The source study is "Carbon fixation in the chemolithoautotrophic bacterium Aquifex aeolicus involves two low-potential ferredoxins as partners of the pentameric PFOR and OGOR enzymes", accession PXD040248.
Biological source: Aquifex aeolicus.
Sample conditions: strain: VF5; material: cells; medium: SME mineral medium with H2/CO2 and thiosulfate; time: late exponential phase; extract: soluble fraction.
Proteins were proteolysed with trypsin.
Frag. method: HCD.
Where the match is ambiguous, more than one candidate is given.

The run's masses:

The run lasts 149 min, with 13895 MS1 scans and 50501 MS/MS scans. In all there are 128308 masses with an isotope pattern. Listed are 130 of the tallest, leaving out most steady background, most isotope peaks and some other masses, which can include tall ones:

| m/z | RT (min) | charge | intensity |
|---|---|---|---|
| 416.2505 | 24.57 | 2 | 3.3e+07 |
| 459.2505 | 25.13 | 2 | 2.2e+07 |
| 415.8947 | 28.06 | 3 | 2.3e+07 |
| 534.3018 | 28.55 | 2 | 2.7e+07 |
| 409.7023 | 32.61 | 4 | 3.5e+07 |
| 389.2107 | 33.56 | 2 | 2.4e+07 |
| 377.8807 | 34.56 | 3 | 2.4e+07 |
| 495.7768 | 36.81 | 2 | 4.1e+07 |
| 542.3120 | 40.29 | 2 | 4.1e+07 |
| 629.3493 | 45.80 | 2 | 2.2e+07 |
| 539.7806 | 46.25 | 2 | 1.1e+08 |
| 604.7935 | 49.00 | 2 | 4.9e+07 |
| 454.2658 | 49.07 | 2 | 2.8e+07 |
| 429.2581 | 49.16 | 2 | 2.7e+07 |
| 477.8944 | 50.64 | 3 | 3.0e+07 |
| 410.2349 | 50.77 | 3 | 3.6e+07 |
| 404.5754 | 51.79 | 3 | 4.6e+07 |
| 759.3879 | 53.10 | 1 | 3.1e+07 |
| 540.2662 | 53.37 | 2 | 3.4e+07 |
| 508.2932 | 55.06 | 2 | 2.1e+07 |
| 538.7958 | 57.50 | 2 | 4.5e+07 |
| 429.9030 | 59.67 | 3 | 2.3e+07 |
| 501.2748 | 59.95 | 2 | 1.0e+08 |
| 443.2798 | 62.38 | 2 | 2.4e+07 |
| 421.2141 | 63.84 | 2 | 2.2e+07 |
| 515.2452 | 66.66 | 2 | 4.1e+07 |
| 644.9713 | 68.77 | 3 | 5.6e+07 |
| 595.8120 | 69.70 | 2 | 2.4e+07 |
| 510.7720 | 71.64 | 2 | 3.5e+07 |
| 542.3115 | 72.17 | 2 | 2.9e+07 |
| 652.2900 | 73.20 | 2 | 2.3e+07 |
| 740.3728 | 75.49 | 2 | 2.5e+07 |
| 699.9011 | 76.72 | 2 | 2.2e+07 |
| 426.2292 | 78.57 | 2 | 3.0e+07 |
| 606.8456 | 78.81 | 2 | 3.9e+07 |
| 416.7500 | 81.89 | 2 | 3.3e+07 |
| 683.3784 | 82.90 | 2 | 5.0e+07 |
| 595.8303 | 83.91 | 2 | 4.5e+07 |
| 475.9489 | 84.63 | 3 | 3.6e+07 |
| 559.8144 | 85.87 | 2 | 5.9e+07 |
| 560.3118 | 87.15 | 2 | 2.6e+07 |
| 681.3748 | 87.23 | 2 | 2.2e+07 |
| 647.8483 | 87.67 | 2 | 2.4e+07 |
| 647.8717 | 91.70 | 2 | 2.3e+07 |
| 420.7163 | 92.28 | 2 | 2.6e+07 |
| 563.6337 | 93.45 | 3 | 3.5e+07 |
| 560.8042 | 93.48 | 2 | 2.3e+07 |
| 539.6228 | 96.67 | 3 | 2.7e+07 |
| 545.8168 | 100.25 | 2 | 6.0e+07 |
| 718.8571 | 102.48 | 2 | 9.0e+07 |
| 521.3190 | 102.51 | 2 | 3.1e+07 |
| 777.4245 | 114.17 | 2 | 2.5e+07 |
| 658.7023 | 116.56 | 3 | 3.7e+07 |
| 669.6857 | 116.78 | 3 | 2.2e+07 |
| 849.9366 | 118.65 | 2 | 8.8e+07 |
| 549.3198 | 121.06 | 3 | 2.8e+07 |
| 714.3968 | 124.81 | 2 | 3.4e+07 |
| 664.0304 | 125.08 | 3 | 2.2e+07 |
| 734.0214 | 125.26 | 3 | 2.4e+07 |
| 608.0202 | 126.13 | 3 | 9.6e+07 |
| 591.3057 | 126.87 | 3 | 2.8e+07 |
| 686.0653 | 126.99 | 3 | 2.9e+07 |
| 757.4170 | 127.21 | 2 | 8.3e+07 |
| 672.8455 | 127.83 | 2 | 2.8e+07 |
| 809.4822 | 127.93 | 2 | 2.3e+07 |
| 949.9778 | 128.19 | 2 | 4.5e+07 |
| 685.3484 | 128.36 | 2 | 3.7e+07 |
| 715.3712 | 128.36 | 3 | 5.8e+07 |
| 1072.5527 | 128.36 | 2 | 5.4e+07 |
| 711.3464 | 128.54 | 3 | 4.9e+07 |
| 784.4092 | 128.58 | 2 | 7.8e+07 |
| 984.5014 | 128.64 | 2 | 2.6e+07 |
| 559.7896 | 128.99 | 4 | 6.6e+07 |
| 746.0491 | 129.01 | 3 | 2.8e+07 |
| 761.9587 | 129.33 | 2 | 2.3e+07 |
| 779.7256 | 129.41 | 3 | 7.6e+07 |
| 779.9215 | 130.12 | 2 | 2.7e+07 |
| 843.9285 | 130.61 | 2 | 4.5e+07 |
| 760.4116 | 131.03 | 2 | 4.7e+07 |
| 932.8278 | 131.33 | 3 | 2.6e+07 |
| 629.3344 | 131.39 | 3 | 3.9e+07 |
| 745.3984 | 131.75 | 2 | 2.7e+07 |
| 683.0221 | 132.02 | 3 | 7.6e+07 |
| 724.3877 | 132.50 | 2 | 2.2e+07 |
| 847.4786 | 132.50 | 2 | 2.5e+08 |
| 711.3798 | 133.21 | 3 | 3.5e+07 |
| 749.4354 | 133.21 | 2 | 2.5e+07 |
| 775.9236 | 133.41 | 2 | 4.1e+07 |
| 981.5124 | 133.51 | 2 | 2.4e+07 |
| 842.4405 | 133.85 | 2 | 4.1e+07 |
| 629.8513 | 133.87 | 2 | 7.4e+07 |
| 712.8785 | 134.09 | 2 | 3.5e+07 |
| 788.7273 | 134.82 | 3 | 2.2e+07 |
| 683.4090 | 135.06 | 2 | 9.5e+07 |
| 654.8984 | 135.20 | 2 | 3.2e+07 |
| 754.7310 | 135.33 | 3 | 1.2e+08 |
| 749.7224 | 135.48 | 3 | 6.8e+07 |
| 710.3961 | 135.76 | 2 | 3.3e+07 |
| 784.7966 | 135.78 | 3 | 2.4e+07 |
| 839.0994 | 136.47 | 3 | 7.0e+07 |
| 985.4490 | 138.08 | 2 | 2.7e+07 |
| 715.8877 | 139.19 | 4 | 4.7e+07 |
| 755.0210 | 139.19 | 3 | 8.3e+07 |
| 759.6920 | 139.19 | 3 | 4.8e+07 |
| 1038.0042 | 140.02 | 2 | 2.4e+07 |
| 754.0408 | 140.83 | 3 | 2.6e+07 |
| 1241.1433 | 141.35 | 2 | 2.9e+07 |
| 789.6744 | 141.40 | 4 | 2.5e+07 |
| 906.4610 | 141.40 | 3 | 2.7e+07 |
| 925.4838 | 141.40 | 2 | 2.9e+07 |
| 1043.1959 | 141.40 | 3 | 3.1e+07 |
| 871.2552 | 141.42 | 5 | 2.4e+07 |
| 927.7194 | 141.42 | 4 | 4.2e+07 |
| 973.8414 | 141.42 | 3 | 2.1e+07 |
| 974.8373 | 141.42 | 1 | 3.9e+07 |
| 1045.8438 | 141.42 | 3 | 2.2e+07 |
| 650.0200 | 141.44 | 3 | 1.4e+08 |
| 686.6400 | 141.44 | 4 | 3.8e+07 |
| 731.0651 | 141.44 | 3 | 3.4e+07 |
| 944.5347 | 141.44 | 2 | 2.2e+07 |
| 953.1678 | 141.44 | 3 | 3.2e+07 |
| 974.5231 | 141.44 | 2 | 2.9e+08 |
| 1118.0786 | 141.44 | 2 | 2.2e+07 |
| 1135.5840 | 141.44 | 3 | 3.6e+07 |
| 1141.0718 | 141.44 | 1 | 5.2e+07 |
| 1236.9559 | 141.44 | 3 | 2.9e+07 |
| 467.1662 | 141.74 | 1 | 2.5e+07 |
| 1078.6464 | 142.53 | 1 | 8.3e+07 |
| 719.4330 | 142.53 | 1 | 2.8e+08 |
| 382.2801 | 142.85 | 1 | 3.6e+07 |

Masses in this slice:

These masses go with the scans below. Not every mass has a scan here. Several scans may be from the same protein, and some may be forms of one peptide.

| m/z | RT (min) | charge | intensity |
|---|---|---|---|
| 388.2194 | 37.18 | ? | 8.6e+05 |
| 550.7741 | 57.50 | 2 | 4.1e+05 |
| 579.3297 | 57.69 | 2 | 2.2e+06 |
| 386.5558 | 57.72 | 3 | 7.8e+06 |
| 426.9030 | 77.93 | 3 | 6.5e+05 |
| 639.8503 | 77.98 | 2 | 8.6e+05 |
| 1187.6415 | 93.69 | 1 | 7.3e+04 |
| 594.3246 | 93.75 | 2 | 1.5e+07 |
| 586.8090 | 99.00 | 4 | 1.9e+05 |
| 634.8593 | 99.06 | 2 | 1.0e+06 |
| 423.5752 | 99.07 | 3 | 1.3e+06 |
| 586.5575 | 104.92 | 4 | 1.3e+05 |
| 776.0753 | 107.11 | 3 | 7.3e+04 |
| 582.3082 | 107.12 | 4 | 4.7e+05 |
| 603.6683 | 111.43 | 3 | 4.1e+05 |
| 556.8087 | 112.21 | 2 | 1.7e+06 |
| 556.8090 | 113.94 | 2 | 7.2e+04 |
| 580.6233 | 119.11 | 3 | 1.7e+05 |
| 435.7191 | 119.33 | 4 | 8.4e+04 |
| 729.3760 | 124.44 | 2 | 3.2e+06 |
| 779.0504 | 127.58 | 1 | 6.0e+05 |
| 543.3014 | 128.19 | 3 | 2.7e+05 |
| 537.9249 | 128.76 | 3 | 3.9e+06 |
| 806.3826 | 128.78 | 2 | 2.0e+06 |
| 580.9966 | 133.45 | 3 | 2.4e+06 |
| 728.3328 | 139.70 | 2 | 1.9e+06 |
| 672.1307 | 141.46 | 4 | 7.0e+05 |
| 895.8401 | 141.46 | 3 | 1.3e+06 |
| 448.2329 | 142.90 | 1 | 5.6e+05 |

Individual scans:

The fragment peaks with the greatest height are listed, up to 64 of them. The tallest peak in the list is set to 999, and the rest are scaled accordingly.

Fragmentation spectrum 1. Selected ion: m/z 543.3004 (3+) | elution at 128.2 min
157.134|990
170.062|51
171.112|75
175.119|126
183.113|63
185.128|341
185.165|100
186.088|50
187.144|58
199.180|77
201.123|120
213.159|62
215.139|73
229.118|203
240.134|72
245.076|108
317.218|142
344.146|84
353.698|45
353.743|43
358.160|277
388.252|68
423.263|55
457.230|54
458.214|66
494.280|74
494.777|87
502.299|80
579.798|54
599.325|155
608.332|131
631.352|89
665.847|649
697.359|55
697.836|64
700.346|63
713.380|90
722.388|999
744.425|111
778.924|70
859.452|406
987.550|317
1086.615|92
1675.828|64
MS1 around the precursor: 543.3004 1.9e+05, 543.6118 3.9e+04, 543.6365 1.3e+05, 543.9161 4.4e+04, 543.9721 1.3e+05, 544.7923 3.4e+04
Annotation:
- 722.388: y13(2+)
- 157.134: a2
- 665.847: y12(2+)
- 859.452: y8
- 185.128: b2
- 987.550: y9
- 358.160: internal LDE
- 229.118: internal LD
- 599.325: y11-18(2+)
- 317.218: y3
- 608.332: y11(2+)
- 201.123: internal LD-28
- 744.425: y7
- 245.076: internal DE
- 1086.615: y10
- 713.380: y13-18(2+)
- 494.777: y9(2+) isotope
- 344.146: internal DEV
- 502.299: y5
- 171.112: internal GI
- 494.280: y9(2+)
- 778.924: y14(2+)
- 388.252: y4
- 457.230: internal LDEV
- 186.088: internal NA
Leading candidate: ALLDEVKDLENAGIK (0.99)
Protein: 5-methyltetrahydropteroyltriglutamate--homocysteine methyltransferase (metE, O67606)

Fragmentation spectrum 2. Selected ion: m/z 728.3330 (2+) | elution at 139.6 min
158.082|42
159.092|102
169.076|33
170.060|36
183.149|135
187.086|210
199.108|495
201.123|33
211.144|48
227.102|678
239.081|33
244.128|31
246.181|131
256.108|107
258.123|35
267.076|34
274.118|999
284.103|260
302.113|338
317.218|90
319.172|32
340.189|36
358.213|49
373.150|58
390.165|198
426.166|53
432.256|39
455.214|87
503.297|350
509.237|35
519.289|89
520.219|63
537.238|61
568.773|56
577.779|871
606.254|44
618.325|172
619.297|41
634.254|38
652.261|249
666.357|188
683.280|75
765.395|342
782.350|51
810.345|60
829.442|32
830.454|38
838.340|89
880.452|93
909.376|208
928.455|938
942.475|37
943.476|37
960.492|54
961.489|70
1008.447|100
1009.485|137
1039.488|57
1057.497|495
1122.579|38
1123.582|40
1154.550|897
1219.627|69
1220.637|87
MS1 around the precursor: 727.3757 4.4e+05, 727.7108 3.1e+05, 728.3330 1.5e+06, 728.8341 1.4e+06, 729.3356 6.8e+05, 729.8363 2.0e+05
Annotation:
- 274.118: a2
- 928.455: y7
- 1154.550: y9
- 577.779: y9(2+)
- 227.102: internal PE
- 1057.497: y8
- 199.108: internal PE-28
- 503.297: y4
- 765.395: y6
- 302.113: b2
- 284.103: b2-18
- 652.261: internal PEYFD
- 390.165: internal PEY
- 618.325: y5
- 246.181: y2
- 159.092: immonium W
- 317.218: y3
- 838.340: b6
- 520.219: internal FDWA
- 537.238: internal PEYF
- 810.345: a6
- 373.150: internal DWA
- 1039.488: y8-18
- 568.773: y9-18(2+)
- 426.166: internal YFD
- 258.123: internal WA
Leading candidate: DWPEYFDWAVK (0.99)
Protein: 5-methyltetrahydropteroyltriglutamate--homocysteine methyltransferase (metE, O67606)

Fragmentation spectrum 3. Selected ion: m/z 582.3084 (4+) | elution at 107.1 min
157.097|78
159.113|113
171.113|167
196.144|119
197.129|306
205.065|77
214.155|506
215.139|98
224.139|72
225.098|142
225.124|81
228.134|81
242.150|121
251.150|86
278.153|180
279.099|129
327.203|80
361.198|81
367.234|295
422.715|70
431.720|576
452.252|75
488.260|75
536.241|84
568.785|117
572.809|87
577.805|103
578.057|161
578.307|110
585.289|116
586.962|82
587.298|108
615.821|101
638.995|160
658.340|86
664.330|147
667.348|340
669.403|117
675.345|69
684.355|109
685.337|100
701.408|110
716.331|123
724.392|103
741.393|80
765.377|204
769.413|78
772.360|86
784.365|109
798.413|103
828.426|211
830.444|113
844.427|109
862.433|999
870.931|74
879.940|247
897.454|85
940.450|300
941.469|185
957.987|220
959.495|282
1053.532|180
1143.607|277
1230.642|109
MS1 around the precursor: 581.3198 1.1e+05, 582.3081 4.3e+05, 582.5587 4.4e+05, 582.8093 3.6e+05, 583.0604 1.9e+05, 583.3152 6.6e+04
Annotation:
- 862.433: y7
- 431.720: y7(2+)
- 214.155: a2
- 667.348: b13-18(2+)
- 1143.607: y10
- 879.940: y15(2+)
- 957.987: y17(2+)
- 828.426: b8-18
- 765.377: y6
- 278.153: y2
- 171.113: internal IG
- 578.057: parent-17(4+)
- 638.995: y17(3+)
- 664.330: y5
- 225.098: internal HS
- 279.099: internal YD
- 716.331: internal PTKEEM
- 242.150: b2
- 585.289: internal PTKEE
- 578.307: parent-17(4+) isotope
- 1230.642: y11
- 684.355: y12(2+)
- 844.427: y7-18
- 587.298: y15(3+) isotope
- 724.392: b14-17(2+)
- 798.413: y14(2+)
- 577.805: parent-18(4+)
- 615.821: y11(2+)
- 251.150: internal IH
- 536.241: y4
- 586.962: y15(3+)
- 228.134: internal GIG
- 225.124: b2-17
- 327.203: internal PTK
- 157.097: internal GV
- 488.260: y8(2+)
- 452.252: b5-17
- 870.931: y15-18(2+)
- 224.139: b2-18
- 422.715: y7-18(2+)
- 675.345: y12-18(2+)
Leading candidate: QIGIGVYDIHSPAIPTKEEMK (0.99)
Protein: 5-methyltetrahydropteroyltriglutamate--homocysteine methyltransferase (metE, O67606)

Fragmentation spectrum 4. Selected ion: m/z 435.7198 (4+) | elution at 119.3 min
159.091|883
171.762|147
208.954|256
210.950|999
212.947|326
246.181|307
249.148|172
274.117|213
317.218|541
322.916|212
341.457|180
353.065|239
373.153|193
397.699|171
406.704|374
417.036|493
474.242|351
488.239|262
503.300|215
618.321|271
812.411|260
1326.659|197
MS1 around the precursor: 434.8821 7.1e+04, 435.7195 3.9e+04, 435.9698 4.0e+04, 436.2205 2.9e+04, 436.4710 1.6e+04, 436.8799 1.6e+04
Against scan 2, this peptide measures about 284.20 Da heavier. The peaks in common include that scan's y2, y3, y4 and y5.
Annotation:
- 159.091: immonium W
- 317.218: y3
- 406.704: b6(2+)
- 246.181: y2
- 618.321: y5
- 488.239: b7(2+)
- 812.411: b6
- 503.300: y4
- 373.153: internal DWA
- 397.699: b6-18(2+)
Leading candidate: KRDWPEYFDWAVK (0.99)
Protein: 5-methyltetrahydropteroyltriglutamate--homocysteine methyltransferase (metE, O67606)

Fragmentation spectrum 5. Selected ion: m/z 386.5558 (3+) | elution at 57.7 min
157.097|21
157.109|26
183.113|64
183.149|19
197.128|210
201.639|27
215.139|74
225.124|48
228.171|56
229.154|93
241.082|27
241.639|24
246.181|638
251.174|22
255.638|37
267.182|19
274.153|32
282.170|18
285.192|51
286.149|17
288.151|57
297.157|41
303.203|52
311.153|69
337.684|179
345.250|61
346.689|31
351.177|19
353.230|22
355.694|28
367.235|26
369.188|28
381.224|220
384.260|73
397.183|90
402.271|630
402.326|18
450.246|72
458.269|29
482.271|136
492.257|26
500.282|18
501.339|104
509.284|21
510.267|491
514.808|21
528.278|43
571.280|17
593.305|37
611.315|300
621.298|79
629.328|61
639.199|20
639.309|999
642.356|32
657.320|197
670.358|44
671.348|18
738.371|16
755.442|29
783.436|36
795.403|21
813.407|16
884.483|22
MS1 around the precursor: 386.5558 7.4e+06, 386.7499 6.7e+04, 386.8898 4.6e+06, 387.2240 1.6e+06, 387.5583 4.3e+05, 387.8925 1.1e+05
Annotation:
- 639.309: b5-18
- 246.181: y2
- 402.271: y4
- 510.267: b4-18
- 381.224: b3-18
- 657.320: b5
- 501.339: y5
- 229.154: y2-17
- 215.139: a2
- 384.260: y4-18
- 345.250: y3
- 629.328: a5
- 228.171: y2-18
- 285.192: internal GVK
- 225.124: b2-18
- 528.278: b4
- 255.638: b4-18(2+)
- 458.269: y8(2+)
- 201.639: y4(2+)
- 251.174: y5(2+)
- 795.403: b7-18
- 157.097: internal VG
- 514.808: y9(2+)
- 500.282: a4
- 286.149: internal RE
- 813.407: b7
- 738.371: b6-18
Leading candidate: ELREEVGVKV (0.99)
Protein: 5-methyltetrahydropteroyltriglutamate--homocysteine methyltransferase (metE, O67606)

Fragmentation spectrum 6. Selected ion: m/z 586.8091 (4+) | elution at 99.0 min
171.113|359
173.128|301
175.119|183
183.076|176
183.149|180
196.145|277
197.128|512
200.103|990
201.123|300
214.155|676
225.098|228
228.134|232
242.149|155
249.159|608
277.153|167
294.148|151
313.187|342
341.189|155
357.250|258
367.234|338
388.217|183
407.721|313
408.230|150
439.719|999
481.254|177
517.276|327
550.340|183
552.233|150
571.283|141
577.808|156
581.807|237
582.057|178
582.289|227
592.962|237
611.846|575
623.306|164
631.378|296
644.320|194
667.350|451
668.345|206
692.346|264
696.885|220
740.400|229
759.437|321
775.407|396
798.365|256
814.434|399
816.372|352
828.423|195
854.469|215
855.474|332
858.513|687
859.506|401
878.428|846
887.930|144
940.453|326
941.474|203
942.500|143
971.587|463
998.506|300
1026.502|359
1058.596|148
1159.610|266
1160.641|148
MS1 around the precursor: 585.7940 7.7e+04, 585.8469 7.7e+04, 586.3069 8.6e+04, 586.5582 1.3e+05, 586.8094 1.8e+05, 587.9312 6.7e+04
Annotation:
- 439.719: y7(2+)
- 878.428: y7
- 214.155: a2
- 667.350: b13-18(2+)
- 814.434: y7-64
- 407.721: y7-64(2+)
- 1159.610: y10
- 692.346: y12(2+)
- 581.807: parent-18(4+)
- 228.134: internal GIG
- 828.423: b8-18
- 644.320: y17(3+)
- 550.340: b6-18
- 582.057: parent-17(4+)
- 242.149: b2
- 294.148: y2
- 552.233: y4
- 887.930: y15(2+)
- 942.500: b9-17
Leading candidate: QIGIGVYDIHSPAIPTKEEM(ox)K with an M+2 precursor (0.90)
Protein: 5-methyltetrahydropteroyltriglutamate--homocysteine methyltransferase (metE, O67606)

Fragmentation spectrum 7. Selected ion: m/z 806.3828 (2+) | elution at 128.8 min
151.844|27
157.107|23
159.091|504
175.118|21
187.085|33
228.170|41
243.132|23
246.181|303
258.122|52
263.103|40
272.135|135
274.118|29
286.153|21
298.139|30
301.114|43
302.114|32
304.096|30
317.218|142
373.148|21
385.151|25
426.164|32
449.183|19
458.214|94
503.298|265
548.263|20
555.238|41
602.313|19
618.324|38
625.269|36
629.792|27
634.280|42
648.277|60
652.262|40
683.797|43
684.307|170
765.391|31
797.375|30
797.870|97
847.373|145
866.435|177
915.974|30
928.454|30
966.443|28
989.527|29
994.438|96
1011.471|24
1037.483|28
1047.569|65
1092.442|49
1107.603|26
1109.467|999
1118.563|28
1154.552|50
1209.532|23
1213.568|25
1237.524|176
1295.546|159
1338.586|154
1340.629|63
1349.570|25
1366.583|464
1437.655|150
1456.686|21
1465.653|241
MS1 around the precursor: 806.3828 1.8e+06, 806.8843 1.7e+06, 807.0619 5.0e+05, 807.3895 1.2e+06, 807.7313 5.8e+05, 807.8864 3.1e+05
Compared with scan 4, the neutral mass is about 128.10 Da lighter. Shared peaks include scan 4's y2, y3, y4 and y5. Moved by the same mass: scan 4's b6 to 684.307 (b5 here).
Annotation:
- 1109.467: b8
- 159.091: immonium W
- 1366.583: b10
- 246.181: y2
- 503.298: y4
- 1465.653: b11
- 684.307: b5
- 1295.546: b9
- 1338.586: a10
- 1437.655: y11-18
- 847.373: b6
- 317.218: y3
- 272.135: b2
- 797.870: parent-17(2+)
- 994.438: b7
- 458.214: b3
- 1340.629: y10
- 648.277: b9(2+)
- 258.122: internal WA
- 1154.552: y9
- 1092.442: b8-17
- 683.797: b10(2+)
- 228.170: y2-18
- 555.238: b8(2+)
- 652.262: internal PEYFD
- 263.103: internal FD
- 618.324: y5
- 426.164: internal YFD
- 302.114: internal DW
- 765.391: y6
- 797.375: parent-18(2+)
- 928.454: y7
- 274.118: internal DW-28
- 966.443: a7
- 373.148: internal DWA
- 449.183: internal FDW
Leading candidate: RDWPEYFDWAVK (0.99)
Protein: 5-methyltetrahydropteroyltriglutamate--homocysteine methyltransferase (metE, O67606)

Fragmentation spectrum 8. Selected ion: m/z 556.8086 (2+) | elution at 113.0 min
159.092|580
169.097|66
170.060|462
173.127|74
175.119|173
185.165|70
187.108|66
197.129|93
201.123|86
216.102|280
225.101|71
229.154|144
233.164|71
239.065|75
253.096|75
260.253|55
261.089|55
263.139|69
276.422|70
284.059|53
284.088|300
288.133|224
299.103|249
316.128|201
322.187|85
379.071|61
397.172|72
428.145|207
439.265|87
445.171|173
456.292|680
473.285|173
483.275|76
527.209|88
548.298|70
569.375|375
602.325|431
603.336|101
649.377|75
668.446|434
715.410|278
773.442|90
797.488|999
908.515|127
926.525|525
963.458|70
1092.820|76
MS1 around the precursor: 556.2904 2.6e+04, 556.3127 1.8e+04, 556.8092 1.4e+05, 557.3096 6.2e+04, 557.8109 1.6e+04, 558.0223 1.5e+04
Annotation:
- 797.488: y7
- 456.292: y4
- 159.092: immonium W
- 926.525: y8
- 668.446: y6
- 569.375: y5
- 288.133: a2
- 316.128: b2
- 175.119: y1
- 445.171: b3
- 908.515: y8-18
- 439.265: y4-17
- 548.298: parent-17(2+)
- 169.097: internal PA
Leading candidate: WEEVIPALR (0.99)
Protein: 5-methyltetrahydropteroyltriglutamate--homocysteine methyltransferase (metE, O67606)

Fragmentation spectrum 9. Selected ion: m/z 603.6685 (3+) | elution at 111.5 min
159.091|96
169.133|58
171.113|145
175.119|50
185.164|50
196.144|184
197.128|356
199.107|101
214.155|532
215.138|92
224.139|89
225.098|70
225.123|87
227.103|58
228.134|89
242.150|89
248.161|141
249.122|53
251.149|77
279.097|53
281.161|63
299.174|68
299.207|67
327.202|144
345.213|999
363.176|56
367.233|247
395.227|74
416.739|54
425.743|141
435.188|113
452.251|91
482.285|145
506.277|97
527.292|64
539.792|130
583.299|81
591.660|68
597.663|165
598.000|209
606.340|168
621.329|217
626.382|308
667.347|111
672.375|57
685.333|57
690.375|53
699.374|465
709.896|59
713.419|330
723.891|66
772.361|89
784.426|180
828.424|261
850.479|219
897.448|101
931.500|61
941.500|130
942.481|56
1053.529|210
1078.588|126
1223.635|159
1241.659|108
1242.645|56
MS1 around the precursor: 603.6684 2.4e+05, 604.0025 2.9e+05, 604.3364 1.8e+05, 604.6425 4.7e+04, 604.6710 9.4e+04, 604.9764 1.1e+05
Compared with scan 3, the neutral mass is about 517.22 Da lighter. The peaks in common include that scan's b2. Moved by the same mass, divided by the ion's charge: that scan's y6 to 248.161 (y2 here), y7 to 345.213 (y3 here), y10 to 626.382 (y6 here), y11 to 713.419 (y7 here), y12(2+) to 425.743 (y8(2+) here).
Annotation:
- 345.213: y3
- 214.155: a2
- 699.374: y13(2+)
- 713.419: y7
- 626.382: y6
- 828.424: b8-18
- 850.479: y8
- 621.329: y11(2+)
- 598.000: parent-18(3+) isotope
- 784.426: y15(2+)
- 597.663: parent-18(3+)
- 1223.635: y11-18
- 171.113: internal IG
- 482.285: y9(2+)
- 327.202: y3-18
- 248.161: y2
- 425.743: y8(2+)
- 539.792: y10(2+)
- 941.500: b9-18
- 1078.588: y10
- 435.188: internal GVYD
- 667.347: b13-18(2+)
- 1241.659: y11
- 199.107: internal PT
- 452.251: b5-17
- 224.139: b2-18
- 242.150: b2
- 228.134: internal GIG
- 225.123: b2-17
- 583.299: b11-18(2+)
- 251.149: internal IH
- 395.227: b4-17
- 225.098: internal HS
- 299.174: b3
- 723.891: b14-18(2+)
- 281.161: b3-18
- 416.739: y8-18(2+)
- 279.097: internal YD
- 690.375: y13-18(2+)
Leading candidate: QIGIGVYDIHSPAIPTK (0.99)
Protein: 5-methyltetrahydropteroyltriglutamate--homocysteine methyltransferase (metE, O67606)

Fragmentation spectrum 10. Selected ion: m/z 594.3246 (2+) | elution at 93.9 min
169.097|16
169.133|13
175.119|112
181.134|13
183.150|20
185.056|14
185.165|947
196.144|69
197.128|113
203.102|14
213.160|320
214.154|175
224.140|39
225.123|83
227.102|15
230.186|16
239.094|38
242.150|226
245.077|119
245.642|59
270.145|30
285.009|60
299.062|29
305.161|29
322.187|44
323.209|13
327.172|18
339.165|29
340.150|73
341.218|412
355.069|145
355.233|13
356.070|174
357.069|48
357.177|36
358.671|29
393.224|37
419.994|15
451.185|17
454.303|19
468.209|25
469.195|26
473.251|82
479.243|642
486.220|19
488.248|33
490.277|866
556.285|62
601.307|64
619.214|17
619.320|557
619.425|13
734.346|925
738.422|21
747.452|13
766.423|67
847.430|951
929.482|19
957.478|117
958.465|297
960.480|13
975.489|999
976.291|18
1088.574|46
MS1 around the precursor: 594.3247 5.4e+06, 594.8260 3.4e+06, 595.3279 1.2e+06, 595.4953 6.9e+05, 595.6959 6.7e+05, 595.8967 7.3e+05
Annotation:
- 975.489: y8
- 847.430: y7
- 185.165: a2
- 734.346: y6
- 490.277: y4
- 479.243: y8-18(2+)
- 619.320: y5
- 341.218: b3
- 213.160: b2
- 958.465: y8-17
- 242.150: internal IQ
- 214.154: internal IQ-28
- 245.077: internal DE
- 957.478: y8-18
- 175.119: y1
- 473.251: y4-17
- 601.307: y5-18
- 1088.574: y9
- 322.187: y2
- 393.224: y3
- 357.177: internal QID
- 488.248: y8(2+)
- 358.671: y6-18(2+)
- 305.161: y2-17
- 454.303: b4
- 486.220: internal QIDE
- 169.097: internal PA
- 227.102: internal EP
- 355.233: internal IQI
- 323.209: b3-18
Leading candidate: VIQIDEPAFR (0.99)
Protein: 5-methyltetrahydropteroyltriglutamate--homocysteine methyltransferase (metE, O67606)

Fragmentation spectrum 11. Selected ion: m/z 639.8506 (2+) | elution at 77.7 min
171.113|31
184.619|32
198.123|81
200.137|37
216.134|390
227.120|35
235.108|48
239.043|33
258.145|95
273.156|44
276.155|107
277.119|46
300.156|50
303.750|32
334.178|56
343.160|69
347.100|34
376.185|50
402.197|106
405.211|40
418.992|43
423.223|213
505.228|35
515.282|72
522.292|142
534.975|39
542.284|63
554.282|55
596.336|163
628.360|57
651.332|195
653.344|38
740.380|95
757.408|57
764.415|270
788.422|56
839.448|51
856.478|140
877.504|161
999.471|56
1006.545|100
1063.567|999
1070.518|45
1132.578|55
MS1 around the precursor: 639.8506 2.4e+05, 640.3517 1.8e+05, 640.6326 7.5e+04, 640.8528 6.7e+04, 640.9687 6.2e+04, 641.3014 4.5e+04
Annotation:
- 1063.567: y9
- 216.134: b2
- 764.415: y6
- 423.223: y3
- 651.332: y5
- 596.336: y10(2+)
- 877.504: y7
- 522.292: y4
- 856.478: b8
- 276.155: y2
- 402.197: b4
- 1006.545: y8
- 740.380: b7-17
- 258.145: b5(2+)
- 198.123: b2-18
- 515.282: b5
- 757.408: b7
- 628.360: b6
- 1132.578: b10
- 839.448: b8-17
- 300.156: internal GEI
- 376.185: internal EVF
- 277.119: internal FE
- 273.156: b3
- 405.211: y3-18
- 505.228: internal EVFE
Leading candidate: SKGEIIEVFEK (0.99)
Protein: 5-methyltetrahydropteroyltriglutamate--homocysteine methyltransferase (metE, O67606)
Probable co-eluting peptide: GLYAVGEC(cam)AC(cam)VSVHGANR, charge 3, m/z 640.63; its peaks: b2 171.113, b3 334.178, y5 554.282, y6 653.344, y10 1070.518

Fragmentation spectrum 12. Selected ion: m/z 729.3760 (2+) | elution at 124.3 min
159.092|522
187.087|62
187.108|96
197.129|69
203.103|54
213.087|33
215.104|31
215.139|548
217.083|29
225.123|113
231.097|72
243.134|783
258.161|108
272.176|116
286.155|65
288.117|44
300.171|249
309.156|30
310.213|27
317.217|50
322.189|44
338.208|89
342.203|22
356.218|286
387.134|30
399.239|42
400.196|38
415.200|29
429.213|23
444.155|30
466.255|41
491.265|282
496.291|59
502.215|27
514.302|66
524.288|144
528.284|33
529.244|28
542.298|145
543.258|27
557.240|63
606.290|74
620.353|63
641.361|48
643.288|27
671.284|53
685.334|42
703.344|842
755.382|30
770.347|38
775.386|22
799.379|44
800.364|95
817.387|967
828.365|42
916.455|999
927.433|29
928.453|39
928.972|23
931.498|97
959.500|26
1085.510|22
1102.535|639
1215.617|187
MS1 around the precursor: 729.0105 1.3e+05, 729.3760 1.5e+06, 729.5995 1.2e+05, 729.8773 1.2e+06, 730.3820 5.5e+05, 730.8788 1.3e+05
Annotation:
- 916.455: y8
- 817.387: y7
- 703.344: y6
- 243.134: b2
- 1102.535: y9
- 215.139: a2
- 159.092: immonium W
- 356.218: b3
- 491.265: y4
- 300.171: internal LW
- 1215.617: y10
- 542.298: b4
- 524.288: b4-18
- 272.176: internal LW-28
- 225.123: b2-18
- 258.161: internal WV-28
- 800.364: y7-17
- 338.208: b3-18
- 606.290: y5
- 514.302: a4
- 286.155: internal WV
- 557.240: internal PDC(pam)GL
- 317.217: y3
- 641.361: b5
- 799.379: y7-18
- 399.239: internal LWV
- 685.334: y6-18
- 400.196: y7-18(2+)
- 213.087: internal PD
- 444.155: internal PDC(pam)G
- 387.134: internal PDC(pam)
- 543.258: y9-17(2+)
- 1085.510: y9-17
Leading candidate: ELLWVNPDC(pam)GLK (0.90)
Protein: 5-methyltetrahydropteroyltriglutamate--homocysteine methyltransferase (metE, O67606)

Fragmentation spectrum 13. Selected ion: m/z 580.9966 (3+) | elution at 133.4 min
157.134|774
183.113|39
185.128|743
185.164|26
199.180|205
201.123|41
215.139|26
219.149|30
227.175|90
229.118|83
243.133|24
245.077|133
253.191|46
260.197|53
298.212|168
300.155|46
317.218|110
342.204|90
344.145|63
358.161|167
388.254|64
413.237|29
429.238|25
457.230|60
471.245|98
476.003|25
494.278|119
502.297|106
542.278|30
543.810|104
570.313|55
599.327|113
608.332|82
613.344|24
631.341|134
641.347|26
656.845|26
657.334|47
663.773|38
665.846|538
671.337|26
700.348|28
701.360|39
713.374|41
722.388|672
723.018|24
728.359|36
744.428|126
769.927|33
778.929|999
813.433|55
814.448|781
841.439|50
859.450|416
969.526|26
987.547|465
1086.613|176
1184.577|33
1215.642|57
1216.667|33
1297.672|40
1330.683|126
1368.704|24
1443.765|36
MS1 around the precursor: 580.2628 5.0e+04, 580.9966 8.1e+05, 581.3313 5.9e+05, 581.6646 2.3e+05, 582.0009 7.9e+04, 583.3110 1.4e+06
Relative to scan 1, this peptide measures about 113.09 Da heavier. Recurring here: scan 1's y8, y9, y9(2+), y10, y11(2+), y12(2+), y13(2+) and y14(2+). Moved by the same mass: that scan's b2 to 298.212 (b3 here).
Annotation:
- 778.929: y14(2+)
- 814.448: y15(2+)
- 157.134: a2
- 185.128: b2
- 722.388: y13(2+)
- 665.846: y12(2+)
- 987.547: y9
- 859.450: y8
- 199.180: internal LL-28
- 1086.613: y10
- 298.212: b3
- 358.161: internal LDE
- 631.341: y6
- 245.077: internal DE
- 744.428: y7
- 1330.683: y12
- 494.278: y9(2+)
- 599.327: y11-18(2+)
- 317.218: y3
- 502.297: y5
- 543.810: y10(2+)
- 471.245: internal LLDE
- 342.204: internal LLD
- 227.175: internal LL
- 229.118: internal LD
- 608.332: y11(2+)
- 388.254: y4
- 344.145: internal DEV
- 457.230: internal LDEV
- 260.197: y2
- 841.439: y8-18
- 657.334: y12-17(2+)
- 201.123: internal LD-28
- 1443.765: y13
- 769.927: y14-18(2+)
- 413.237: internal ALLD
- 656.845: y12-18(2+)
- 215.139: internal LE-28
- 243.133: internal LE
Leading candidate: LALLDEVKDLENAGIK (0.99)
Protein: 5-methyltetrahydropteroyltriglutamate--homocysteine methyltransferase (metE, O67606)

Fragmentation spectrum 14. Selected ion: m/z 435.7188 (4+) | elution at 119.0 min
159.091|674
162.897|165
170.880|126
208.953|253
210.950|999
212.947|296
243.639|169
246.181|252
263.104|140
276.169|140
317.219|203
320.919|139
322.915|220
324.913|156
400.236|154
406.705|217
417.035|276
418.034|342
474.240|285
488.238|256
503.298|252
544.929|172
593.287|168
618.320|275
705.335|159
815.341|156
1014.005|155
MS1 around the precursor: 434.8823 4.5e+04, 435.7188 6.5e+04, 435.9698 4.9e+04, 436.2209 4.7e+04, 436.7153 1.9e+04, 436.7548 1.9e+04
Same precursor as scan 4 and at about the same time. Recurring here: that scan's b6(2+), b7(2+), y2, y3, y4 and y5.
Annotation:
- 159.091: immonium W
- 618.320: y5
- 488.238: b7(2+)
- 246.181: y2
- 503.298: y4
- 406.705: b6(2+)
- 317.219: y3
- 243.639: y4-17(2+)
Leading candidate: KRDWPEYFDWAVK (0.99)
Protein: 5-methyltetrahydropteroyltriglutamate--homocysteine methyltransferase (metE, O67606)

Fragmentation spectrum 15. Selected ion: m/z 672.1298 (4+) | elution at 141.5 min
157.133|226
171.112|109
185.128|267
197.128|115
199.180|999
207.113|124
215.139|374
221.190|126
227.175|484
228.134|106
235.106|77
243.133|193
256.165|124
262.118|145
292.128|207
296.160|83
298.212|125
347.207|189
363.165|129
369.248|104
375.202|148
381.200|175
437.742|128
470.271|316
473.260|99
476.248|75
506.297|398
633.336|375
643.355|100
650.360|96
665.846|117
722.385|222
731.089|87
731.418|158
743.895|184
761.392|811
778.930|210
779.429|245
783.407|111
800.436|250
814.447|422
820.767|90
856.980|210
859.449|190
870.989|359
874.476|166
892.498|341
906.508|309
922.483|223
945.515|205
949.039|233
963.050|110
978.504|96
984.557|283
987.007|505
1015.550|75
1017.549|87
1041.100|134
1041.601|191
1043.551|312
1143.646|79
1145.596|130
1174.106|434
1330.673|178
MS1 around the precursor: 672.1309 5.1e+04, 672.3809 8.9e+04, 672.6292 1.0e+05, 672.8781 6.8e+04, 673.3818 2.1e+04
Against scan 13, the neutral mass is about 944.52 Da heavier. The peaks in common include that scan's y8, y12, y12(2+), y13(2+), y14(2+) and y15(2+).
Annotation:
- 761.392: b6
- 814.447: y15(2+)
- 633.336: b5
- 870.989: y16(2+)
- 470.271: b4
- 906.508: y17(2+)
- 800.436: b14(2+)
- 779.429: y14(2+) isotope
- 722.385: y13(2+)
- 778.930: y14(2+)
- 945.515: b8
- 859.449: y8
- 1330.673: y12
- 381.200: b6(2+)
- 874.476: b7
- 363.165: internal AYQ
- 437.742: b7(2+)
- 298.212: internal IAL
- 256.165: internal ALA
- 665.846: y12(2+)
- 963.050: y18(2+)
- 369.248: internal IALA
- 473.260: b8(2+)
- 476.248: internal IAYQ
Leading candidate: REIAYQIALALLDEVKDLENAGIK (0.90)
Protein: 5-methyltetrahydropteroyltriglutamate--homocysteine methyltransferase (metE, O67606)

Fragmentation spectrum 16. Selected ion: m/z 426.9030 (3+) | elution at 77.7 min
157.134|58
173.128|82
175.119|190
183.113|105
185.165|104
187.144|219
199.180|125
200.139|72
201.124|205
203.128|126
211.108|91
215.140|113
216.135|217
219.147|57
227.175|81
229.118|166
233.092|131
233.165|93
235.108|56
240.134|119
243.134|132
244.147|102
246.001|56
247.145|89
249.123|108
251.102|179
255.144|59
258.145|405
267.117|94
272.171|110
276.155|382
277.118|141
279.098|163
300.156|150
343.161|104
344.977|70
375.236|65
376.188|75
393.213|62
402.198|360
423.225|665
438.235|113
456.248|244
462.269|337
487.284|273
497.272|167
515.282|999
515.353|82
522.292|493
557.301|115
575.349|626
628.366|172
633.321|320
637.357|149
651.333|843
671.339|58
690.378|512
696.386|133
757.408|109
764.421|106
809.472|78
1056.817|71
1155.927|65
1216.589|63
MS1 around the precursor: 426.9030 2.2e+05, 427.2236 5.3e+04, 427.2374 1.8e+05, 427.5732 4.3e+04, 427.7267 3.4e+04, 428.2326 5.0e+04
The same neutral mass as scan 11, at another charge and at about the same time. Recurring here: that scan's b5(2+), b6, b7, y2, y3, y4, y5 and y6.
Annotation:
- 515.282: b5
- 651.333: y5
- 423.225: y3
- 522.292: y4
- 258.145: b5(2+)
- 276.155: y2
- 402.198: b4
- 633.321: y5-18
- 487.284: a5
- 216.135: b2
- 201.124: internal EV-28
- 628.366: b6
- 497.272: b5-18
- 229.118: internal EV
- 300.156: internal GEI
- 277.118: internal FE
- 243.134: internal EI
- 199.180: internal II-28
- 215.140: internal EI-28
- 757.408: b7
- 249.123: internal FE-28
- 764.421: y6
- 211.108: internal EV-18
- 247.145: internal VF
- 227.175: internal II
- 376.188: internal EVF
- 255.144: b3-18
- 219.147: internal VF-28
Leading candidate: SKGEIIEVFEK (0.99)
Protein: 5-methyltetrahydropteroyltriglutamate--homocysteine methyltransferase (metE, O67606)

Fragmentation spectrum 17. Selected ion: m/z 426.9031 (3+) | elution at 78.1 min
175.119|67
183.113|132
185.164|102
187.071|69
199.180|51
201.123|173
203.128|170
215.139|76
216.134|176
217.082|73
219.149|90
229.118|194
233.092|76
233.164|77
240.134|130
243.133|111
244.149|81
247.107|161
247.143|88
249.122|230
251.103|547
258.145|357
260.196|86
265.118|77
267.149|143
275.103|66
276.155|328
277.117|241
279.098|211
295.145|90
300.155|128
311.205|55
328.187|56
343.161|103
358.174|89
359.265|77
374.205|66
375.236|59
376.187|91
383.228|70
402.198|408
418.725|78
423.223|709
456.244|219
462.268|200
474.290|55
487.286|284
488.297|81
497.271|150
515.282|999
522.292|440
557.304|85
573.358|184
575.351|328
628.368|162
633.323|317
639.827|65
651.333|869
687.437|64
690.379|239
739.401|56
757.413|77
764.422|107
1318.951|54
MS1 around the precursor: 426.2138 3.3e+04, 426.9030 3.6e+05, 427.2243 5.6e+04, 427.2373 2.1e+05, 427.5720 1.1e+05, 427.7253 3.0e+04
The same precursor as scan 16 and at about the same time. Recurring here: that scan's b5(2+), b6, b7, y2, y3, y4, y5 and y6.
Annotation:
- 515.282: b5
- 651.333: y5
- 423.223: y3
- 522.292: y4
- 402.198: b4
- 258.145: b5(2+)
- 276.155: y2
- 633.323: y5-18
- 487.286: a5
- 277.117: internal FE
- 249.122: internal FE-28
- 229.118: internal EV
- 216.134: b2
- 201.123: internal EV-28
- 628.368: b6
- 497.271: b5-18
- 300.155: internal GEI
- 243.133: internal EI
- 764.422: y6
- 376.187: internal EVF
- 219.149: internal VF-28
- 358.174: internal EVF-18
- 247.143: internal VF
- 757.413: b7
- 215.139: internal EI-28
- 187.071: internal GE
- 374.205: a4
- 739.401: b7-18
Leading candidate: SKGEIIEVFEK (0.99)
Protein: 5-methyltetrahydropteroyltriglutamate--homocysteine methyltransferase (metE, O67606)

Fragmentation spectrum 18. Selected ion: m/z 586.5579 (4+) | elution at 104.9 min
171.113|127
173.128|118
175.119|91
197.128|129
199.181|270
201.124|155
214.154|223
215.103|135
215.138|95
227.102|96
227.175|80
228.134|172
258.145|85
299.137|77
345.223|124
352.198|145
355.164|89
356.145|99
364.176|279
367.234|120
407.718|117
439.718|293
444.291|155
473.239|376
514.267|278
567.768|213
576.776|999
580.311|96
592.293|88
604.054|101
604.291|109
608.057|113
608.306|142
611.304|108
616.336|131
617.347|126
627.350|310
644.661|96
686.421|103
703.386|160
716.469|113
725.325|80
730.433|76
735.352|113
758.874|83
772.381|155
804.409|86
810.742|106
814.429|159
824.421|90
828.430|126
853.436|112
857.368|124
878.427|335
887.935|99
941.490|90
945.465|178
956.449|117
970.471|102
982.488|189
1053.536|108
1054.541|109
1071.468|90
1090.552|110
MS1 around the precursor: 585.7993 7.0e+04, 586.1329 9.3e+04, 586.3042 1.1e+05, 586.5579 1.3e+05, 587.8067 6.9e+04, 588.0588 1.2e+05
Annotation: none
Leading candidate: no peptide assigned

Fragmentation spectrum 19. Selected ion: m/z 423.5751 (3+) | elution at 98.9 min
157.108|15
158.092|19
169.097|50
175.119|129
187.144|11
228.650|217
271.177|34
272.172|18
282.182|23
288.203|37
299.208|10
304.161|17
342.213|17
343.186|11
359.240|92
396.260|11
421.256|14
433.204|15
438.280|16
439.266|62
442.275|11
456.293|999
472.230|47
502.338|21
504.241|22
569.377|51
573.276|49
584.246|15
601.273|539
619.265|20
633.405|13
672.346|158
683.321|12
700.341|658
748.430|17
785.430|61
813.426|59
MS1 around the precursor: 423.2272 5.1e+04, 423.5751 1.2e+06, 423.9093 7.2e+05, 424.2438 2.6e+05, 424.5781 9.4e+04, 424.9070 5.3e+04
Relative to scan 8, this peptide measures about 156.10 Da heavier. Recurring here: scan 8's y1, y4 and y5. Moved by the same mass: that scan's b2 to 472.230 (b3 here), b3 to 601.273 (b4 here).
Annotation:
- 456.293: y4
- 700.341: b5
- 601.273: b4
- 228.650: y4(2+)
- 672.346: a5
- 175.119: y1
- 359.240: y3
- 439.266: y4-17
- 785.430: a6
- 813.426: b6
- 569.377: y5
- 169.097: internal PA
- 573.276: a4
- 472.230: b3
- 288.203: y2
- 271.177: y2-17
- 282.182: internal IPA
- 158.092: y1-17
- 342.213: y3-17
- 438.280: y4-18
- 584.246: b4-17
- 157.108: y1-18
- 343.186: b2
Leading candidate: RWEEVIPALR (0.99)
Protein: 5-methyltetrahydropteroyltriglutamate--homocysteine methyltransferase (metE, O67606)

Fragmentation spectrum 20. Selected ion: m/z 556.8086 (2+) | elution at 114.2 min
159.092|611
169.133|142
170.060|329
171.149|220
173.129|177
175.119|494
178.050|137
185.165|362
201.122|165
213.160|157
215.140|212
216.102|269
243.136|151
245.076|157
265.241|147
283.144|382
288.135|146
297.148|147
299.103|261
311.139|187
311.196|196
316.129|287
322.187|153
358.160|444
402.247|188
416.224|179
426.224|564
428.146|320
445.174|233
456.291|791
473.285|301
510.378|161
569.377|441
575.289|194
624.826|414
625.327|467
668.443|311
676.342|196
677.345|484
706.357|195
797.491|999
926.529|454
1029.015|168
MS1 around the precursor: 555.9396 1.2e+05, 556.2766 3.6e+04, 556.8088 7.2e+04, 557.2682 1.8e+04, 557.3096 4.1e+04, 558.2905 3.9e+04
Same precursor as scan 8. Recurring here: scan 8's b2, b3, y1, y4, y5, y6, y7 and y8.
Annotation:
- 797.491: y7
- 456.291: y4
- 159.092: immonium W
- 175.119: y1
- 926.529: y8
- 358.160: internal EEV
- 569.377: y5
- 668.443: y6
- 316.129: b2
- 445.174: b3
- 288.135: a2
Leading candidate: WEEVIPALR (0.99)
Protein: 5-methyltetrahydropteroyltriglutamate--homocysteine methyltransferase (metE, O67606)

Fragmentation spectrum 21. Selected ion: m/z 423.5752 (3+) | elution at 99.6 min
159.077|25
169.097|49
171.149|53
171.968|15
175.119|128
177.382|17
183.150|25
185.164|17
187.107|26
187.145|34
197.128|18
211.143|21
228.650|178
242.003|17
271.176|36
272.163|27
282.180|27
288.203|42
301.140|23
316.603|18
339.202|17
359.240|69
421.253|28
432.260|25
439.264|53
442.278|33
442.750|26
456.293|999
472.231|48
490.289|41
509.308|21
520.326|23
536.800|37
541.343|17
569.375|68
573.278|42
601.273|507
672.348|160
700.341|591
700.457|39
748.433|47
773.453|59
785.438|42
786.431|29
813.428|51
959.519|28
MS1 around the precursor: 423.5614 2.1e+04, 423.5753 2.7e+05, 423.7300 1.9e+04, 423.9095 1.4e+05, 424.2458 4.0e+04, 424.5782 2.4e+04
Same precursor as scan 19. Shared peaks include scan 19's b5, b6, y1, y2, y3, y4, y4(2+) and y5.
Annotation:
- 456.293: y4
- 700.341: b5
- 601.273: b4
- 228.650: y4(2+)
- 672.348: a5
- 175.119: y1
- 359.240: y3
- 569.375: y5
- 439.264: y4-17
- 813.428: b6
- 169.097: internal PA
- 472.231: b3
- 288.203: y2
- 573.278: a4
- 271.176: y2-17
- 282.180: internal IPA
- 183.150: internal IP-28
- 301.140: b4(2+)
- 211.143: internal IP
Leading candidate: RWEEVIPALR (0.99)
Protein: 5-methyltetrahydropteroyltriglutamate--homocysteine methyltransferase (metE, O67606)

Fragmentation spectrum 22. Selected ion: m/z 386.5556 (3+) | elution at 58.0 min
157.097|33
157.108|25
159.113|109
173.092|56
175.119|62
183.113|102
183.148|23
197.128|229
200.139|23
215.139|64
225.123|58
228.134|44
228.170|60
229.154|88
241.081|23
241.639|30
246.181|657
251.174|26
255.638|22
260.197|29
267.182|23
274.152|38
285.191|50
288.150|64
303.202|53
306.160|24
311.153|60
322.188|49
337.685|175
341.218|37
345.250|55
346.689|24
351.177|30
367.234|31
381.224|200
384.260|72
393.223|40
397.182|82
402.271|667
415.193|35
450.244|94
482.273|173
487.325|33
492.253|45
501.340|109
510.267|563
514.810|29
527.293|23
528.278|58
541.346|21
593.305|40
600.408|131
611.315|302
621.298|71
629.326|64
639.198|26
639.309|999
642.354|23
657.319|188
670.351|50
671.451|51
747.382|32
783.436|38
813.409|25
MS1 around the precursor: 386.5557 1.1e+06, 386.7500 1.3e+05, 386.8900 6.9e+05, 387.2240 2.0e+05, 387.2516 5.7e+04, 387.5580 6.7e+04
The same precursor as scan 5 and at about the same time. The peaks in common include that scan's b5, b7, y2, y3, y4, y5, y5(2+) and y9(2+).
Annotation:
- 639.309: b5-18
- 402.271: y4
- 246.181: y2
- 510.267: b4-18
- 381.224: b3-18
- 657.319: b5
- 501.340: y5
- 229.154: y2-17
- 397.182: internal REE-18
- 384.260: y4-18
- 215.139: a2
- 629.326: a5
- 228.170: y2-18
- 225.123: b2-18
- 528.278: b4
- 345.250: y3
- 285.191: internal GVK
- 415.193: internal REE
- 157.097: internal VG
- 514.810: y9(2+)
- 251.174: y5(2+)
- 813.409: b7
- 255.638: b4-18(2+)
Leading candidate: ELREEVGVKV (0.99)
Protein: 5-methyltetrahydropteroyltriglutamate--homocysteine methyltransferase (metE, O67606)

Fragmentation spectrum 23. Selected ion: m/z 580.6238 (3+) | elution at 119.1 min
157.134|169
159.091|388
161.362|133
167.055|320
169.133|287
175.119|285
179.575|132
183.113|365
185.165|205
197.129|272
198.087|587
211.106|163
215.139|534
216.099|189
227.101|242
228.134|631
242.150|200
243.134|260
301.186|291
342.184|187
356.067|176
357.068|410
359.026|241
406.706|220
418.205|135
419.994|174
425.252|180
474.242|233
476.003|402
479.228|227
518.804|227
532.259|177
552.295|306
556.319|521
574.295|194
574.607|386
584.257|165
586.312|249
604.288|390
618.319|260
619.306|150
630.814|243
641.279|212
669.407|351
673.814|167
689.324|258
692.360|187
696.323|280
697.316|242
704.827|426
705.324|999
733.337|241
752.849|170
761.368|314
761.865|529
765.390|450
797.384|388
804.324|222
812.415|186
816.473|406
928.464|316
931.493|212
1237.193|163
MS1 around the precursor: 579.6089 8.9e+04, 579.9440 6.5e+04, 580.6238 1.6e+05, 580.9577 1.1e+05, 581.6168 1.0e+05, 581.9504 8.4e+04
Same neutral mass as scan 4, at another charge and at about the same time. Shared peaks include that scan's b6, b6(2+) and y5.
Annotation:
- 765.390: y6
- 797.384: b12(2+)
- 159.091: immonium W
- 928.464: y7
- 618.319: y5
- 586.312: b4
- 479.228: b7-18(2+)
- 406.706: b6(2+)
- 342.184: b5(2+)
- 812.415: b6
Leading candidate: KRDWPEYFDWAVK (0.95)
Protein: 5-methyltetrahydropteroyltriglutamate--homocysteine methyltransferase (metE, O67606)

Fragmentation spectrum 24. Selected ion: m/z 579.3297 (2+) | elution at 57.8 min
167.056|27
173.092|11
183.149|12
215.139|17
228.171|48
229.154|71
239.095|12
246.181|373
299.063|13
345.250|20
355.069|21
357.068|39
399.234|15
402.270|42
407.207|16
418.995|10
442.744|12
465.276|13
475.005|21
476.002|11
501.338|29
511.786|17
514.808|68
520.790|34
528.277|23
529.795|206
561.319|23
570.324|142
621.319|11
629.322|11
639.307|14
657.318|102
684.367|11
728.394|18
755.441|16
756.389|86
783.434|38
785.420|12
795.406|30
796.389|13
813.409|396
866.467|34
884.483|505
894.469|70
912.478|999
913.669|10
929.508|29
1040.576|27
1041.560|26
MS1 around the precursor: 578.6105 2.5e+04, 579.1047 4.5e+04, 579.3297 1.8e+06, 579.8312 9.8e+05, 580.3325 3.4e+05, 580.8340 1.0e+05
Same neutral mass as scan 22, in a different charge state and at about the same time. Recurring here: that scan's b4, b5, b7, y2, y3, y4, y5 and y9(2+).
Annotation:
- 912.478: b8
- 884.483: a8
- 813.409: b7
- 246.181: y2
- 570.324: parent-18(2+)
- 657.318: b5
- 756.389: b6
- 229.154: y2-17
- 894.469: b8-18
- 514.808: y9(2+)
- 228.171: y2-18
- 402.270: y4
- 520.790: b9(2+)
- 795.406: b7-18
- 501.338: y5
- 1040.576: b9
- 528.277: b4
- 345.250: y3
- 728.394: a6
- 511.786: b9-18(2+)
- 215.139: a2
- 407.207: b7(2+)
- 399.234: b3
- 639.307: b5-18
- 796.389: b7-17
- 629.322: a5
Leading candidate: ELREEVGVKV (0.99)
Protein: 5-methyltetrahydropteroyltriglutamate--homocysteine methyltransferase (metE, O67606)

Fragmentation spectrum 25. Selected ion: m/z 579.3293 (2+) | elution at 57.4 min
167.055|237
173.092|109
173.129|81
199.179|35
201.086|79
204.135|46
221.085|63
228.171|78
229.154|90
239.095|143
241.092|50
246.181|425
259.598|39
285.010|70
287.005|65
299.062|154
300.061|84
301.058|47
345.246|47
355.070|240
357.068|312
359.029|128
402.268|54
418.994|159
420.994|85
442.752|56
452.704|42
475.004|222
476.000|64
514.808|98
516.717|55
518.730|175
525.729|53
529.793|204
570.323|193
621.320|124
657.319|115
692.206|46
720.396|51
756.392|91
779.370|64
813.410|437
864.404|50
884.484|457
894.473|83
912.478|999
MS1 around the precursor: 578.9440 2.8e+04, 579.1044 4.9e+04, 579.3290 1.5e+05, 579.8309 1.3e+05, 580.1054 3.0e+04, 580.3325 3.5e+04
Same precursor as scan 24 and at about the same time. Recurring here: that scan's b5, b6, b7, b8, y2, y3, y4 and y9(2+).
Annotation:
- 912.478: b8
- 884.484: a8
- 813.410: b7
- 246.181: y2
- 570.323: parent-18(2+)
- 657.319: b5
- 514.808: y9(2+)
- 756.392: b6
- 229.154: y2-17
- 894.473: b8-18
- 228.171: y2-18
- 402.268: y4
- 345.246: y3
Leading candidate: ELREEVGVKV (0.99)
Protein: 5-methyltetrahydropteroyltriglutamate--homocysteine methyltransferase (metE, O67606)

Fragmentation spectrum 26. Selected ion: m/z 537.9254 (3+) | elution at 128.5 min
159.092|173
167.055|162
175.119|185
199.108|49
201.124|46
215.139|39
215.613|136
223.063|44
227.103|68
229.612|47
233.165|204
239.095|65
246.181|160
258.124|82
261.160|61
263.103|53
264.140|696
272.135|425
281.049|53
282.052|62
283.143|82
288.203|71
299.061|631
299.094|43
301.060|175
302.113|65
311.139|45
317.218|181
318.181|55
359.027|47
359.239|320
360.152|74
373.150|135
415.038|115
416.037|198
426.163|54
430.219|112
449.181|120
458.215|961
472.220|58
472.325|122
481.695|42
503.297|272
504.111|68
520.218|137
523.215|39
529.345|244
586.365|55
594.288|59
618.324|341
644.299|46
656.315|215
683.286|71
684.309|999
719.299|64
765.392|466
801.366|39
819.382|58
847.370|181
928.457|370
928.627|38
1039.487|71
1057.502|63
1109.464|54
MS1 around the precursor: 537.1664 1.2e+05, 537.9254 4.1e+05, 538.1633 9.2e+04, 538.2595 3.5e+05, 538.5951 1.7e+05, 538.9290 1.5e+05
Same neutral mass as scan 7, at another charge and at about the same time. The peaks in common include that scan's b6, b8, y2, y3, y4, y5, y6 and y7.
Annotation:
- 684.309: b5
- 458.215: b3
- 765.392: y6
- 272.135: b2
- 928.457: y7
- 618.324: y5
- 503.297: y4
- 656.315: a5
- 847.370: b6
- 317.218: y3
- 159.092: immonium W
- 246.181: y2
- 520.218: internal FDWA
- 373.150: internal DWA
- 449.181: internal FDW
- 430.219: a3
- 258.124: internal WA
- 283.143: internal YF-28
- 1039.487: y8-18
- 227.103: internal PE
- 302.113: internal DW
- 1057.502: y8
- 819.382: a6
- 472.220: internal DWAV
- 426.163: internal YFD
- 1109.464: b8
- 263.103: internal FD
- 199.108: internal PE-28
- 229.612: b3(2+)
- 311.139: internal YF
Leading candidate: RDWPEYFDWAVK (0.99)
Protein: 5-methyltetrahydropteroyltriglutamate--homocysteine methyltransferase (metE, O67606)

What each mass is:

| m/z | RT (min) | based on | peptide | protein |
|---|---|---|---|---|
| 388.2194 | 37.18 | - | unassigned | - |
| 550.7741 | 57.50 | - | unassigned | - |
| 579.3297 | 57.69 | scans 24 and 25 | ELREEVGVKV | metE |
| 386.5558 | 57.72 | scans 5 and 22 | ELREEVGVKV | metE |
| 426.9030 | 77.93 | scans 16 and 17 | SKGEIIEVFEK | metE |
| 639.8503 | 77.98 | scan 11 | SKGEIIEVFEK | metE |
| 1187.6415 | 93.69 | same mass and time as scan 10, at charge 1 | VIQIDEPAFR | metE |
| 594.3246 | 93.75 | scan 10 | VIQIDEPAFR | metE |
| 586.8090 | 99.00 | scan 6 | QIGIGVYDIHSPAIPTKEEM(ox)K with an M+2 precursor | metE |
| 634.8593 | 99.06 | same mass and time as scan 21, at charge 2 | RWEEVIPALR | metE |
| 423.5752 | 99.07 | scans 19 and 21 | RWEEVIPALR | metE |
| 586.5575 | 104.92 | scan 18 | unassigned | - |
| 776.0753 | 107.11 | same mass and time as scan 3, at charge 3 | QIGIGVYDIHSPAIPTKEEMK | metE |
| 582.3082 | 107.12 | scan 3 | QIGIGVYDIHSPAIPTKEEMK | metE |
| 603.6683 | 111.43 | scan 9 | QIGIGVYDIHSPAIPTK | metE |
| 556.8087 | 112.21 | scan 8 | WEEVIPALR | metE |
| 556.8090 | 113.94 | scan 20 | WEEVIPALR | metE |
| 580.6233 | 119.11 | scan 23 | KRDWPEYFDWAVK | metE |
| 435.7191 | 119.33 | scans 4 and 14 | KRDWPEYFDWAVK | metE |
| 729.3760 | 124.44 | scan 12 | ELLWVNPDC(pam)GLK | metE |
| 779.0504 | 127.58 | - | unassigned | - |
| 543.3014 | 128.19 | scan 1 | ALLDEVKDLENAGIK | metE |
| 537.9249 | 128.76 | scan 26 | RDWPEYFDWAVK | metE |
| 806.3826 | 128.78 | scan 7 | RDWPEYFDWAVK | metE |
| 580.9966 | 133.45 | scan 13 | LALLDEVKDLENAGIK | metE |
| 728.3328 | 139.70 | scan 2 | DWPEYFDWAVK | metE |
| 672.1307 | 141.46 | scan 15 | REIAYQIALALLDEVKDLENAGIK | metE |
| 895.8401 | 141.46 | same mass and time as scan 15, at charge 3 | REIAYQIALALLDEVKDLENAGIK | metE |
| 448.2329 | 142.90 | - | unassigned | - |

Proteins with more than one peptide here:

- Scans 1, 2, 3, 4, 5, 6, 7, 8, 9, 10, 11, 12, 13, 14, 15, 16, 17, 19, 20, 21, 22, 23, 24, 25 and 26: 14 peptides of 5-methyltetrahydropteroyltriglutamate--homocysteine methyltransferase (metE, O67606). These scans cover residues 574-607, 614-626, 671-681, 688-708, 721-732, 735-744 and 752-761 of its 761 residues.